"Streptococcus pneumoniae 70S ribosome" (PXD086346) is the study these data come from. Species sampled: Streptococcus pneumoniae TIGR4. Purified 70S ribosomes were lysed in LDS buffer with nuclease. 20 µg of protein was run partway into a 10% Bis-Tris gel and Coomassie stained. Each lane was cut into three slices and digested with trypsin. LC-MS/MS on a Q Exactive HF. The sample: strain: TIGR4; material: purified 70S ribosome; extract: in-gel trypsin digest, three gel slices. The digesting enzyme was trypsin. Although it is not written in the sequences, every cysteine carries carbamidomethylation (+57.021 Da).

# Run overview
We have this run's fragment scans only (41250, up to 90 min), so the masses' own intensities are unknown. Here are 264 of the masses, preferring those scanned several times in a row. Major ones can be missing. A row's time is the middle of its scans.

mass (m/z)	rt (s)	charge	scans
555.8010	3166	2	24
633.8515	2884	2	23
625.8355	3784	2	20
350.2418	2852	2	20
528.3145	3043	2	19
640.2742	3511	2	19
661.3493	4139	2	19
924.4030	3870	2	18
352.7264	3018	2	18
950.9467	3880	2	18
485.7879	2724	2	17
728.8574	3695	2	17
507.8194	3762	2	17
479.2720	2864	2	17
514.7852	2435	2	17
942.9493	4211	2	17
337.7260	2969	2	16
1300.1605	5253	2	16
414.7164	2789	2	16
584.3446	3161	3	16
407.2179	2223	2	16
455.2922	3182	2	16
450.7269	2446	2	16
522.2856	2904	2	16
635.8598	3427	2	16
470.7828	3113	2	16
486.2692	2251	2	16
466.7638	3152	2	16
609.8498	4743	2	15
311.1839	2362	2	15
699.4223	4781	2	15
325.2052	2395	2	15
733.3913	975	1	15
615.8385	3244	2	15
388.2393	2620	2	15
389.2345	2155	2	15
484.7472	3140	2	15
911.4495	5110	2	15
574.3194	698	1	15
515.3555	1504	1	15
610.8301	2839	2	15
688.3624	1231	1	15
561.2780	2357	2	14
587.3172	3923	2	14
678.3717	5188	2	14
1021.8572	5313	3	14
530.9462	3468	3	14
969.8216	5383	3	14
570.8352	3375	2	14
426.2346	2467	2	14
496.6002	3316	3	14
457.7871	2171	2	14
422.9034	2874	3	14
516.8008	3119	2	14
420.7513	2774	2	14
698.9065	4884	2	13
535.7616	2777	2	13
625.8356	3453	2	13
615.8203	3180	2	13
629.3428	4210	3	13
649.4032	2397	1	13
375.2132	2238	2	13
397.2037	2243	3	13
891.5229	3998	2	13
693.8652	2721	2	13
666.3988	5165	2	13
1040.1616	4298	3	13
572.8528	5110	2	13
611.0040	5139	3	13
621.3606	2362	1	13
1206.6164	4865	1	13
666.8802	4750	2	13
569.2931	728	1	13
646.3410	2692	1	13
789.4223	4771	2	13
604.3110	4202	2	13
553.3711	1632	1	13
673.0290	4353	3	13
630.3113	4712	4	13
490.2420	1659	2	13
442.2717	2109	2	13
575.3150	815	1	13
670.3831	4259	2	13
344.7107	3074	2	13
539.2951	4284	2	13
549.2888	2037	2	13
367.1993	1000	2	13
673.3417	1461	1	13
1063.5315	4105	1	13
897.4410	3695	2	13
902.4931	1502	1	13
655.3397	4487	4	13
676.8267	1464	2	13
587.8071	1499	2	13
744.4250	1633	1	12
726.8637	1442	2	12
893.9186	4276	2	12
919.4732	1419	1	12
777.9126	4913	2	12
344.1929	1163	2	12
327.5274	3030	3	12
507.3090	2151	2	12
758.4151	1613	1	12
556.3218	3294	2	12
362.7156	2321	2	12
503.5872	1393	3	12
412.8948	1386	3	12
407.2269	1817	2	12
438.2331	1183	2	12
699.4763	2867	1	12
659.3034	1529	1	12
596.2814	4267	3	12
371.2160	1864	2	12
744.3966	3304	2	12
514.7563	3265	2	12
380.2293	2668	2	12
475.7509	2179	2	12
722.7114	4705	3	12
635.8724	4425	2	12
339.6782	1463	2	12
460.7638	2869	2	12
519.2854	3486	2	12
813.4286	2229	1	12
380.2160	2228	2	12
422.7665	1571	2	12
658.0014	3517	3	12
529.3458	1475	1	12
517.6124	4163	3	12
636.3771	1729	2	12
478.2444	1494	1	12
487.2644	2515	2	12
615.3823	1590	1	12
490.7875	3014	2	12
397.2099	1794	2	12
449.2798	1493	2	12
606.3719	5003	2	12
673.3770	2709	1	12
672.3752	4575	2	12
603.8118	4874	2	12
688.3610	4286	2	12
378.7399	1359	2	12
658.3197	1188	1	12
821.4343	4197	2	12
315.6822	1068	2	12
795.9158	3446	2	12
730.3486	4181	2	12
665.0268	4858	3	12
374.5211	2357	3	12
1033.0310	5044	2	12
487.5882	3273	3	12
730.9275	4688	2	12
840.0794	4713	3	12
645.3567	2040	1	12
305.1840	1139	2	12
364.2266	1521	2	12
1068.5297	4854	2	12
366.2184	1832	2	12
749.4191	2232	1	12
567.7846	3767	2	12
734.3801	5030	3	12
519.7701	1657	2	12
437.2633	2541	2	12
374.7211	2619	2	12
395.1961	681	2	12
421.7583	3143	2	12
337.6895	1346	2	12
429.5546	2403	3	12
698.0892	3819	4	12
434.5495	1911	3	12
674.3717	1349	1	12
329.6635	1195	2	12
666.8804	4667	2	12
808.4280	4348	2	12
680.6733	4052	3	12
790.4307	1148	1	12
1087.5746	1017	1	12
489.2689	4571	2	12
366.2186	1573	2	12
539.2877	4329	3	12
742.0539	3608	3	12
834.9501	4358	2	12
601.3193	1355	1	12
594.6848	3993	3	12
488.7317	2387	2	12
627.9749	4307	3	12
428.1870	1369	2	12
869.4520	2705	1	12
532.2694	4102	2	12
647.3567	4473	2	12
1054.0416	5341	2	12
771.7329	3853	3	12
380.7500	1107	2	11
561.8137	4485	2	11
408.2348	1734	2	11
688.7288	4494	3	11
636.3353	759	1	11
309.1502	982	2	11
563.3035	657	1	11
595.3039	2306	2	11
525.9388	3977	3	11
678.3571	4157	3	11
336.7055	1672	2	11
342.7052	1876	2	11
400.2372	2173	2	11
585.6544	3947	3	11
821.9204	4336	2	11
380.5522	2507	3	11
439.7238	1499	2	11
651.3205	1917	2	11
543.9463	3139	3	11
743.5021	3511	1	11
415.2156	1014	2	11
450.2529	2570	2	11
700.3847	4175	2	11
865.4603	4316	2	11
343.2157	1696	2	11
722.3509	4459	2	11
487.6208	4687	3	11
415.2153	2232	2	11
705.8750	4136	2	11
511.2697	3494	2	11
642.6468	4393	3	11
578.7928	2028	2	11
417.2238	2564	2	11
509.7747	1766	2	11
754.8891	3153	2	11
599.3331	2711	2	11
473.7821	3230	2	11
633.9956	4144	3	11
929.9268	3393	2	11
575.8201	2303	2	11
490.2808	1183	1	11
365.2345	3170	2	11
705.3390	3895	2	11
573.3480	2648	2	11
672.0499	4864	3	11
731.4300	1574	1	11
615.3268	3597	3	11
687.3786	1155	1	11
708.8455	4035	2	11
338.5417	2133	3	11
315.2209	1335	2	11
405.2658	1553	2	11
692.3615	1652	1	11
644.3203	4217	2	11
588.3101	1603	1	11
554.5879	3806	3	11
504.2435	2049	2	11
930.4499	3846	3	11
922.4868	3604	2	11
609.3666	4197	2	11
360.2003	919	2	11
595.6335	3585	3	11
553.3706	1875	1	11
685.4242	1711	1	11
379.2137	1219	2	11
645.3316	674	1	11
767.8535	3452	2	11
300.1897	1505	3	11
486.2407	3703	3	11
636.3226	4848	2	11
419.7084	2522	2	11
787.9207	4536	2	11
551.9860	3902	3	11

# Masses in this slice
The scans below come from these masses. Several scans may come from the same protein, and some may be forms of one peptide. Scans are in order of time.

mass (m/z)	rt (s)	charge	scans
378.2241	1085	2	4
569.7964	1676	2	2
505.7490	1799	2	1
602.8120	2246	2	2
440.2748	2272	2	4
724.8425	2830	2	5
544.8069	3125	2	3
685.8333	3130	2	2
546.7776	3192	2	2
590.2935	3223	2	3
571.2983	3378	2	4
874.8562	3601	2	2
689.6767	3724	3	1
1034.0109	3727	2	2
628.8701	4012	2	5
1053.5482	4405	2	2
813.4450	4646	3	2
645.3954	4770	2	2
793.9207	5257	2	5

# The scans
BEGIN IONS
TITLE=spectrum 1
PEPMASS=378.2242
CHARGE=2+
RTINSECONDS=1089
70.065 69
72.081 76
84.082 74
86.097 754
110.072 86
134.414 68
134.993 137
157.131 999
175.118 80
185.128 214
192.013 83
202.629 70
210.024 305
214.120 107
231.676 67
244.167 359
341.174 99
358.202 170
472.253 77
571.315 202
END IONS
Candidate peptides: {"AIVNNPK": 0.95}
From: Cell division ATP-binding protein FtsE (ftsE, Q8DQH4)
Matched peaks: Imm-P at 70.065; Imm-V at 72.081; Imm-K-NH3 at 84.082; Imm-L/I at 86.097; a2 at 157.131; b2 at 185.128; VN internal at 214.120; y2 at 244.167; y3-NH3 at 341.174; y3 at 358.202; y4 at 472.253; y5 at 571.315

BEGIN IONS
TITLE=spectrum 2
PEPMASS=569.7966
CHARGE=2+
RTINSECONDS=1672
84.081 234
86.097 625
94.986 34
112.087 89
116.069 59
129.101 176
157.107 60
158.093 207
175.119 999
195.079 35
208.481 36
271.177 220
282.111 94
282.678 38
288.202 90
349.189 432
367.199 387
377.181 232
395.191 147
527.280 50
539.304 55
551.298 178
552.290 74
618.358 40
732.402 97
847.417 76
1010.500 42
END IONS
Candidate peptides: {"KYDNGTTALR": 0.99}
From: Cell division ATP-binding protein FtsE (ftsE, Q8DQH4)
Matched peaks: Imm-K-NH3 at 84.081; Imm-L/I at 86.097; Imm-R-NH3 at 112.087; y1-H2O at 157.107; y1-NH3 at 158.093; y1 at 175.119; y2-NH3 at 271.177; y2 at 288.202; y6 at 618.358; y7 at 732.402; y8 at 847.417; y9 at 1010.500

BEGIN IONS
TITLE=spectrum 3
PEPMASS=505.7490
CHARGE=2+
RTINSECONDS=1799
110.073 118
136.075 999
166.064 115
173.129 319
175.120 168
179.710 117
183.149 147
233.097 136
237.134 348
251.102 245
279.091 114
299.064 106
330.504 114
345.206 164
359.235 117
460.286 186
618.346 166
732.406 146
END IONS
Against scan 2, this peptide measures about 128.10 Da lighter. Shared peaks include that scan's y1, y6 and y7.
Candidate peptides: {"YDNGTTALR": 0.99}
From: Cell division ATP-binding protein FtsE (ftsE, Q8DQH4)
Matched peaks: Imm-Y at 136.075; y1 at 175.120; a2 at 251.102; y3 at 359.235; y4 at 460.286; y6 at 618.346; y7 at 732.406

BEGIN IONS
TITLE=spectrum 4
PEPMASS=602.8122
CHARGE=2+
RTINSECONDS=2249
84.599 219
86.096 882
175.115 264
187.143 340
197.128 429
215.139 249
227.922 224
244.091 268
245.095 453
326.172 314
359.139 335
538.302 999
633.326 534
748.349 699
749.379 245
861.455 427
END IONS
Candidate peptides: {"ITELDASQTAR": 0.90}
From: Lipoprotein (SP_0149, A0A0H2UN92)
Matched peaks: Imm-L/I at 86.096; a2 at 187.143; b2-H2O at 197.128; b2 at 215.139; b3-H2O at 326.172; y6 at 633.326; y7 at 748.349; y8 at 861.455

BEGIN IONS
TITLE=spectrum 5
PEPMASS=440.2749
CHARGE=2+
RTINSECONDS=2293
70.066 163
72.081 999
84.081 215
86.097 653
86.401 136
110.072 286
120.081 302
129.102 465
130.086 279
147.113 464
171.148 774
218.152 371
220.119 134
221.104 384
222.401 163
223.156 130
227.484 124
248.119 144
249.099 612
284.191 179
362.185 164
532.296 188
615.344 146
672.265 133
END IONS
Candidate peptides: unknown

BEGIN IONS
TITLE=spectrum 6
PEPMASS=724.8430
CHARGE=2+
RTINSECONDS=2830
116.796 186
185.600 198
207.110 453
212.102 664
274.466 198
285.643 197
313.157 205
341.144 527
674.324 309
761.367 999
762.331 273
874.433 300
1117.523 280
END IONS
Candidate peptides: {"SFPNELSGGEQQR": 0.90}
From: Cell division ATP-binding protein FtsE (ftsE, Q8DQH4)
Matched peaks: a2 at 207.110; PN internal at 212.102; PNE internal at 341.144; y6 at 674.324; y7 at 761.367; y8 at 874.433; y10 at 1117.523

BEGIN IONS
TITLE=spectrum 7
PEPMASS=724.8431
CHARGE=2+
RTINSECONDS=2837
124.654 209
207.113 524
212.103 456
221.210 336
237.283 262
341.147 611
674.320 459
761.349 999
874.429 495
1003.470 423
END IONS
Same precursor as scan 6 and at about the same time. The peaks in common include scan 6's y6, y7 and y8.
Candidate peptides: {"SFPNELSGGEQQR": 0.90}
From: Cell division ATP-binding protein FtsE (ftsE, Q8DQH4)
Matched peaks: a2 at 207.113; PN internal at 212.103; PNE internal at 341.147; y6 at 674.320; y7 at 761.349; y8 at 874.429; y9 at 1003.470

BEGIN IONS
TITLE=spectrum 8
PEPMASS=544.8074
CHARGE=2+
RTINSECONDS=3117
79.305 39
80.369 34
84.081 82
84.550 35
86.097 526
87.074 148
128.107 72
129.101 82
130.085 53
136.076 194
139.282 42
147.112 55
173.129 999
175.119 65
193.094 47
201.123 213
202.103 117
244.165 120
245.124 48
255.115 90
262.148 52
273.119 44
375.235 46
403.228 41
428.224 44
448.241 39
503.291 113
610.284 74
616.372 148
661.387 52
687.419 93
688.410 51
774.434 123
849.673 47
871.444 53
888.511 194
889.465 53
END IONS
Candidate peptides: {"SINSALQLSR": 0.99}
From: Ribonucleoside-diphosphate reductase (nrdE, A0A0H2UQ44)
Matched peaks: Imm-L/I at 86.097; a2 at 173.129; y1 at 175.119; b2 at 201.123; y2-NH3 at 245.124; y2 at 262.148; NSA internal at 273.119; y3 at 375.235; y4 at 503.291; y5 at 616.372; y6 at 687.419; y7 at 774.434

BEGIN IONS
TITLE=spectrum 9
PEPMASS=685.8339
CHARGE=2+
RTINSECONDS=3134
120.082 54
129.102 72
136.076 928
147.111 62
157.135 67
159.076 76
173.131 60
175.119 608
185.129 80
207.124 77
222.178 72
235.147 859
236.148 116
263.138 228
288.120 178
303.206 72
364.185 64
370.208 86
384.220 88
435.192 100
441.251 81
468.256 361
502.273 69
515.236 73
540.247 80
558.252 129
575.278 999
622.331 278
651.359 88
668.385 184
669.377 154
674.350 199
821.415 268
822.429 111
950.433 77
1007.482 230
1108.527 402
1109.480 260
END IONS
Candidate peptides: {"YVTGEFVPTSDR": 0.99}
From: Ribonucleoside-diphosphate reductase (nrdE, A0A0H2UQ44)
Matched peaks: Imm-F at 120.082; Imm-Y at 136.076; TG internal at 159.076; y1 at 175.119; a2 at 235.147; a2 13C at 236.148; b2 at 263.138; TGE internal at 288.120; b3 at 364.185; y5-NH3 at 558.252; y5 at 575.278; y6 at 674.350; y7 at 821.415; y9 at 1007.482; y10 at 1108.527

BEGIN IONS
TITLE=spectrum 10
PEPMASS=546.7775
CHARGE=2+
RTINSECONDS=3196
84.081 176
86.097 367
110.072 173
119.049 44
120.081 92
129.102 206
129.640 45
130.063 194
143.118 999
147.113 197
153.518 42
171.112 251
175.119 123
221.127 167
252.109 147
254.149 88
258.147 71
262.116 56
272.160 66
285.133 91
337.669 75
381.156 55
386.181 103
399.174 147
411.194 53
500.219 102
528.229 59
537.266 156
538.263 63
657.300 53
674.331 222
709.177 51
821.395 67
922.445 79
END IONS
Candidate peptides: {"GITFHNFEK": 0.99}
From: Ribonucleoside-diphosphate reductase (nrdE, A0A0H2UQ44)
Matched peaks: Imm-K-NH3 at 84.081; Imm-L/I at 86.097; Imm-H at 110.072; Imm-F at 120.081; y1-H2O at 129.102; a2 at 143.118; y1 at 147.113; b2 at 171.112; HN internal at 252.109; b3-H2O at 254.149; y2-H2O at 258.147; b3 at 272.160; FH internal at 285.133; y5 2+ at 337.669; TFH internal at 386.181; y6 2+ at 411.194; y4 at 537.266; p-NH3 2+ at 538.263; y5-NH3 at 657.300; y5 at 674.331; y6 at 821.395; y7 at 922.445

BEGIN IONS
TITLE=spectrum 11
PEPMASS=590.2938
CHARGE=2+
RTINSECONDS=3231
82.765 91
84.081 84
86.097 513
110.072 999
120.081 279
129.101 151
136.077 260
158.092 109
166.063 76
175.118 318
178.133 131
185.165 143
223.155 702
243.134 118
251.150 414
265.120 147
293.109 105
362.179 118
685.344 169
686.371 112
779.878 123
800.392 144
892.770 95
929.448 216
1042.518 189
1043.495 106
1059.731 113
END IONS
Candidate peptides: {"HLEDVTYFR": 0.99}
From: Ribonucleoside-diphosphate reductase (nrdE, A0A0H2UQ44)
Matched peaks: Imm-L/I at 86.097; Imm-H at 110.072; Imm-F at 120.081; Imm-Y at 136.077; y1-NH3 at 158.092; y1 at 175.118; a2 at 223.155; LE internal at 243.134; b2 at 251.150; TY internal at 265.120; b3-H2O at 362.179; y6 at 800.392; y8 at 1042.518

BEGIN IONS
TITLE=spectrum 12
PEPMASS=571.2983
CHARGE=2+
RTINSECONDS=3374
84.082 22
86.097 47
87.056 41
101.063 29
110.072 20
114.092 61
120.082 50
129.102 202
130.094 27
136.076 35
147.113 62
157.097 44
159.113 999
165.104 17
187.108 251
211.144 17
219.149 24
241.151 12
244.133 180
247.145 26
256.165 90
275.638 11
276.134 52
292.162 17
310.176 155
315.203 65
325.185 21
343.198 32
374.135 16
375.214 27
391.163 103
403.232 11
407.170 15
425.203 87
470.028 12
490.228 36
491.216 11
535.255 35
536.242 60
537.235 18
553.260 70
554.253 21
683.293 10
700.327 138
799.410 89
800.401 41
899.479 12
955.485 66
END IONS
Candidate peptides: {"SVGVVFQDYK": 0.99}
From: Cell division ATP-binding protein FtsE (ftsE, Q8DQH4)
Matched peaks: Imm-K-NH3 at 84.082; Imm-F at 120.082; y1-H2O at 129.102; Imm-Y at 136.076; y1 at 147.113; VG internal at 157.097; a2 at 159.113; b2 at 187.108; VF-CO internal at 219.149; b3 at 244.133; VF internal at 247.145; VGV internal at 256.165; FQ internal at 276.134; y2 at 310.176; a4 at 315.203; b4-H2O at 325.185; b4 at 343.198; FQD internal at 391.163; GVVF internal at 403.232; y3 at 425.203; VFQD internal at 490.228; y4-H2O at 535.255; y4-NH3 at 536.242; y4 at 553.260; y5-NH3 at 683.293; y5 at 700.327; y6 at 799.410; y8 at 955.485

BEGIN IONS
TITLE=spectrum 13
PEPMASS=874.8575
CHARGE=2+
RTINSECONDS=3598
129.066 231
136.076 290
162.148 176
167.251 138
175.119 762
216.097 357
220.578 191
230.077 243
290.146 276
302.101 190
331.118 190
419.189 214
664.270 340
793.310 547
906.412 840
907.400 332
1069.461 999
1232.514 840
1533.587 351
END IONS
Candidate peptides: {"TNDGEYYLENMEDR": 0.99}
From: Ribonucleoside-diphosphate reductase (nrdE, A0A0H2UQ44)
Matched peaks: Imm-Y at 136.076; y1 at 175.119; b2 at 216.097; ND internal at 230.077; y2 at 290.146; y3 at 419.189; y5 at 664.270; y6 at 793.310; y7 at 906.412; y8 at 1069.461; y9 at 1232.514; y12 at 1533.587

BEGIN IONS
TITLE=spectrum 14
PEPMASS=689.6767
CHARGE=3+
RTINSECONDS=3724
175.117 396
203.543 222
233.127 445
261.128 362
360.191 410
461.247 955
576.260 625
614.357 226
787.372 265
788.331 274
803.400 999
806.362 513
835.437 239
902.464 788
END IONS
Candidate peptides: {"LQQESGYPYVVNIDTANR": 0.90}
From: Ribonucleoside-diphosphate reductase (nrdE, A0A0H2UQ44)
Matched peaks: y1 at 175.117; y3 at 360.191; y4 at 461.247; y5 at 576.260; y7 at 803.400; b7 at 806.362; y8 at 902.464

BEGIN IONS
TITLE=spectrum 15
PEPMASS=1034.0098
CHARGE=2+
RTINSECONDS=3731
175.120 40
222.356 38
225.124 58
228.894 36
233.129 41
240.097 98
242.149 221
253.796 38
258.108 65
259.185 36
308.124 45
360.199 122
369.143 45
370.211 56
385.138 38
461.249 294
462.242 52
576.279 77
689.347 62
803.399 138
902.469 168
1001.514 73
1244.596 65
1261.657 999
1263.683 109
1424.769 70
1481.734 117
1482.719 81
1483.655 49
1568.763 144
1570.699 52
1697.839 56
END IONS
The same neutral mass as scan 14, at another charge and at about the same time. The peaks in common include scan 14's y1, y3, y4, y7 and y8.
Candidate peptides: {"LQQESGYPYVVNIDTANR": 0.99}
From: Ribonucleoside-diphosphate reductase (nrdE, A0A0H2UQ44)
Matched peaks: y1 at 175.120; b2-NH3 at 225.124; QE-H2O internal at 240.097; b2 at 242.149; QE internal at 258.108; SGY internal at 308.124; y3 at 360.199; b3 at 370.211; y4 at 461.249; y5 at 576.279; y6 at 689.347; y7 at 803.399; y8 at 902.469; y11 at 1261.657; y13 at 1481.734; y14 at 1568.763; y15 at 1697.839

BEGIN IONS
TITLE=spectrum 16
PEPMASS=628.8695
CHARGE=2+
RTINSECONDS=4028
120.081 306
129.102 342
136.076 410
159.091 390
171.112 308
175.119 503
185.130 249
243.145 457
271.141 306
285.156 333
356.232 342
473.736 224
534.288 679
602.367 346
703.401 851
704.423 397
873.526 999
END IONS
Candidate peptides: {"IGGGVGITLSNLR": 0.99}
From: Ribonucleoside-diphosphate reductase (nrdE, A0A0H2UQ44)
Matched peaks: b2 at 171.112; y1 at 175.119; GGGV internal at 271.141; b4 at 285.156; y5 at 602.367; y6 at 703.401; y8 at 873.526

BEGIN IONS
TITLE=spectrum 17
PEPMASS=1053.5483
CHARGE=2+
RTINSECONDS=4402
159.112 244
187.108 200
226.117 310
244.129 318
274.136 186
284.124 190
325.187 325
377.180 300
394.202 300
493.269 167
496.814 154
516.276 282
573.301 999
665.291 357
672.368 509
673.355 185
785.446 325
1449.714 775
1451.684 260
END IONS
Candidate peptides: {"GVSVSVQPGEFAYIVGPSGAGK": 0.90}
From: Cell division ATP-binding protein FtsE (ftsE, Q8DQH4)
Matched peaks: y2-NH3 at 187.108; b3-H2O at 226.117; b3 at 244.129; PGE internal at 284.124; b4-H2O at 325.187; y6 at 516.276; y7 at 573.301; PGEFAY internal at 665.291; y8 at 672.368; y9 at 785.446; y15 at 1449.714

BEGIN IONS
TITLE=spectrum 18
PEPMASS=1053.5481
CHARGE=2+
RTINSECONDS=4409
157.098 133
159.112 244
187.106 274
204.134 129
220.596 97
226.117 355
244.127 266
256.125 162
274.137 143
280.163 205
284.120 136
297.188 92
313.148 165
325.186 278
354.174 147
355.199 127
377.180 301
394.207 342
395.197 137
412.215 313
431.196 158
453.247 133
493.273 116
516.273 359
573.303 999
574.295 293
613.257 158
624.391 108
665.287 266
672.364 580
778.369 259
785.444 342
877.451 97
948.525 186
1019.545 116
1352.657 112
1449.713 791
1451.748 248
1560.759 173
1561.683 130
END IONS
The same precursor as scan 17 and at about the same time. Recurring here: that scan's b3, y6, y7, y8, y9 and y15.
Candidate peptides: {"GVSVSVQPGEFAYIVGPSGAGK": 0.90}
From: Cell division ATP-binding protein FtsE (ftsE, Q8DQH4)
Matched peaks: b2 at 157.098; y2-NH3 at 187.106; y2 at 204.134; b3-H2O at 226.117; b3 at 244.127; SVS internal at 274.137; PSGA internal at 313.148; b4-H2O at 325.186; b5-H2O at 412.215; y6 at 516.273; y7 at 573.303; PGEFAY internal at 665.287; y8 at 672.364; y9 at 785.444; y10 at 948.525; y11 at 1019.545; y14 at 1352.657; y15 at 1449.713; y16-NH3 at 1560.759

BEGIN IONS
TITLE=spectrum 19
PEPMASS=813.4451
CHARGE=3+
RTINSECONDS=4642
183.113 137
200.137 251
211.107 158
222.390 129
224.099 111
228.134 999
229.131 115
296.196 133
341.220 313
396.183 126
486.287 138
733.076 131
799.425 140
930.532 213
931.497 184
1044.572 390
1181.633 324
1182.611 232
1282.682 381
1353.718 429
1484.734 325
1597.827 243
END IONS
Candidate peptides: {"INLQGTTILMATHNSQIVNTLR": 0.90}
From: Cell division ATP-binding protein FtsE (ftsE, Q8DQH4)
Matched peaks: a2 at 200.137; b2-NH3 at 211.107; b2 at 228.134; b3 at 341.220; y14 2+ at 799.425; y8 at 930.532; y9 at 1044.572; y10 at 1181.633; y11 at 1282.682; y12 at 1353.718

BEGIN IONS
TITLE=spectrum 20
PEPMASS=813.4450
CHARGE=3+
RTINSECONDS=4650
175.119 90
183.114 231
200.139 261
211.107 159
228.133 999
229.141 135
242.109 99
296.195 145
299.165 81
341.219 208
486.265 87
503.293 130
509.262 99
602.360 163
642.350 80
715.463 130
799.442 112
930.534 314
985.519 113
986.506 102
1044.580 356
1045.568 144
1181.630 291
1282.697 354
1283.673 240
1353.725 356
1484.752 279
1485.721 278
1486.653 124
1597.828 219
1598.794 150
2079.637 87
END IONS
The same precursor as scan 19 and at about the same time. Recurring here: scan 19's b2, b3, y8, y9, y10, y11, y12 and y14 2+.
Candidate peptides: {"INLQGTTILMATHNSQIVNTLR": 0.99}
From: Cell division ATP-binding protein FtsE (ftsE, Q8DQH4)
Matched peaks: y1 at 175.119; a2 at 200.139; b2-NH3 at 211.107; b2 at 228.133; b3 at 341.219; y4-NH3 at 486.265; y4 at 503.293; b5-NH3 at 509.262; y5 at 602.360; y14 2+ at 799.442; y8 at 930.534; y18 2+ at 985.519; y9 at 1044.580; y10 at 1181.630; y11 at 1282.697; y12 at 1353.725; y13 at 1484.752; y14 at 1597.828

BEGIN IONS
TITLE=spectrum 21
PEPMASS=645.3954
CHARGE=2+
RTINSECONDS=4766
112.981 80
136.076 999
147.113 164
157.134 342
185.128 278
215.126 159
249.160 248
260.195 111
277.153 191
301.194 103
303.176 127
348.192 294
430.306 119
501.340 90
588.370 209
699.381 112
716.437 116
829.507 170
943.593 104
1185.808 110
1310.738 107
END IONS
Candidate peptides: {"ALYLLQSAGLIK": 0.99}
From: Lipoprotein (SP_0149, A0A0H2UN92)
Matched peaks: Imm-Y at 136.076; y1 at 147.113; a2 at 157.134; b2 at 185.128; LY-CO internal at 249.160; y2 at 260.195; LY internal at 277.153; b3 at 348.192; y4 at 430.306; y5 at 501.340; y6 at 588.370; y7 at 716.437; y8 at 829.507

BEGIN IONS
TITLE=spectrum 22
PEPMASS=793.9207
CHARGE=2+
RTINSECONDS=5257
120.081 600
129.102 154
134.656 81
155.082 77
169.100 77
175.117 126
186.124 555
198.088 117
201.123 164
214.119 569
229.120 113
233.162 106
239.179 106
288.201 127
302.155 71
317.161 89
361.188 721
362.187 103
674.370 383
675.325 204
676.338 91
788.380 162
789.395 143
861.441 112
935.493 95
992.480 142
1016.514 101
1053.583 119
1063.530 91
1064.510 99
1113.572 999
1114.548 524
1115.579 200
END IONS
Candidate peptides: {"NVFIPGVADWAELR": 0.99}
From: Ribonucleoside-diphosphate reductase (nrdE, A0A0H2UQ44)
Matched peaks: Imm-F at 120.081; PG internal at 155.082; y1 at 175.117; a2 at 186.124; b2 at 214.119; y2 at 288.201; b3 at 361.188; y5 at 674.370; y6 at 789.395; y9 at 1016.514; y10 at 1113.572

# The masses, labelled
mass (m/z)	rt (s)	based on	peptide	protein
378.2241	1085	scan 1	AIVNNPK	ftsE
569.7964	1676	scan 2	KYDNGTTALR	ftsE
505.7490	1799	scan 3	YDNGTTALR	ftsE
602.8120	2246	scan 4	ITELDASQTAR	Lipoprotein (A0A0H2UN92)
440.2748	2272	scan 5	not assigned	-
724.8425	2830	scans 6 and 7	SFPNELSGGEQQR	ftsE
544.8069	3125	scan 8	SINSALQLSR	nrdE
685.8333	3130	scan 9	YVTGEFVPTSDR	nrdE
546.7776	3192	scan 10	GITFHNFEK	nrdE
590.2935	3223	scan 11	HLEDVTYFR	nrdE
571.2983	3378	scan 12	SVGVVFQDYK	ftsE
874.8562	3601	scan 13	TNDGEYYLENMEDR	nrdE
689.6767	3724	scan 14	LQQESGYPYVVNIDTANR	nrdE
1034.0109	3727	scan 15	LQQESGYPYVVNIDTANR	nrdE
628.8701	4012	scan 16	IGGGVGITLSNLR	nrdE
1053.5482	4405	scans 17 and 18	GVSVSVQPGEFAYIVGPSGAGK	ftsE
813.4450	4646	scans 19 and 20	INLQGTTILMATHNSQIVNTLR	ftsE
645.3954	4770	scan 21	ALYLLQSAGLIK	Lipoprotein (A0A0H2UN92)
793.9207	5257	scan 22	NVFIPGVADWAELR	nrdE

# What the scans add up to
- Scans 1, 2, 3, 6, 7, 12, 17, 18, 19 and 20: 7 peptides of Cell division ATP-binding protein FtsE (ftsE, Q8DQH4). These scans cover residues 12-43, 82-91, 135-147, 153-159 and 185-206 of its 230 residues.
- Scans 4 and 21: 2 peptides of Lipoprotein (SP_0149, A0A0H2UN92). These scans cover residues 155-166 and 189-199 of its 284 residues.
- Scans 8, 9, 10, 11, 13, 14, 15, 16 and 22: 8 peptides of Ribonucleoside-diphosphate reductase (nrdE, A0A0H2UQ44). These scans cover residues 5-13, 110-123, 187-209, 351-368, 511-519, 531-542 and 549-562 of its 719 residues.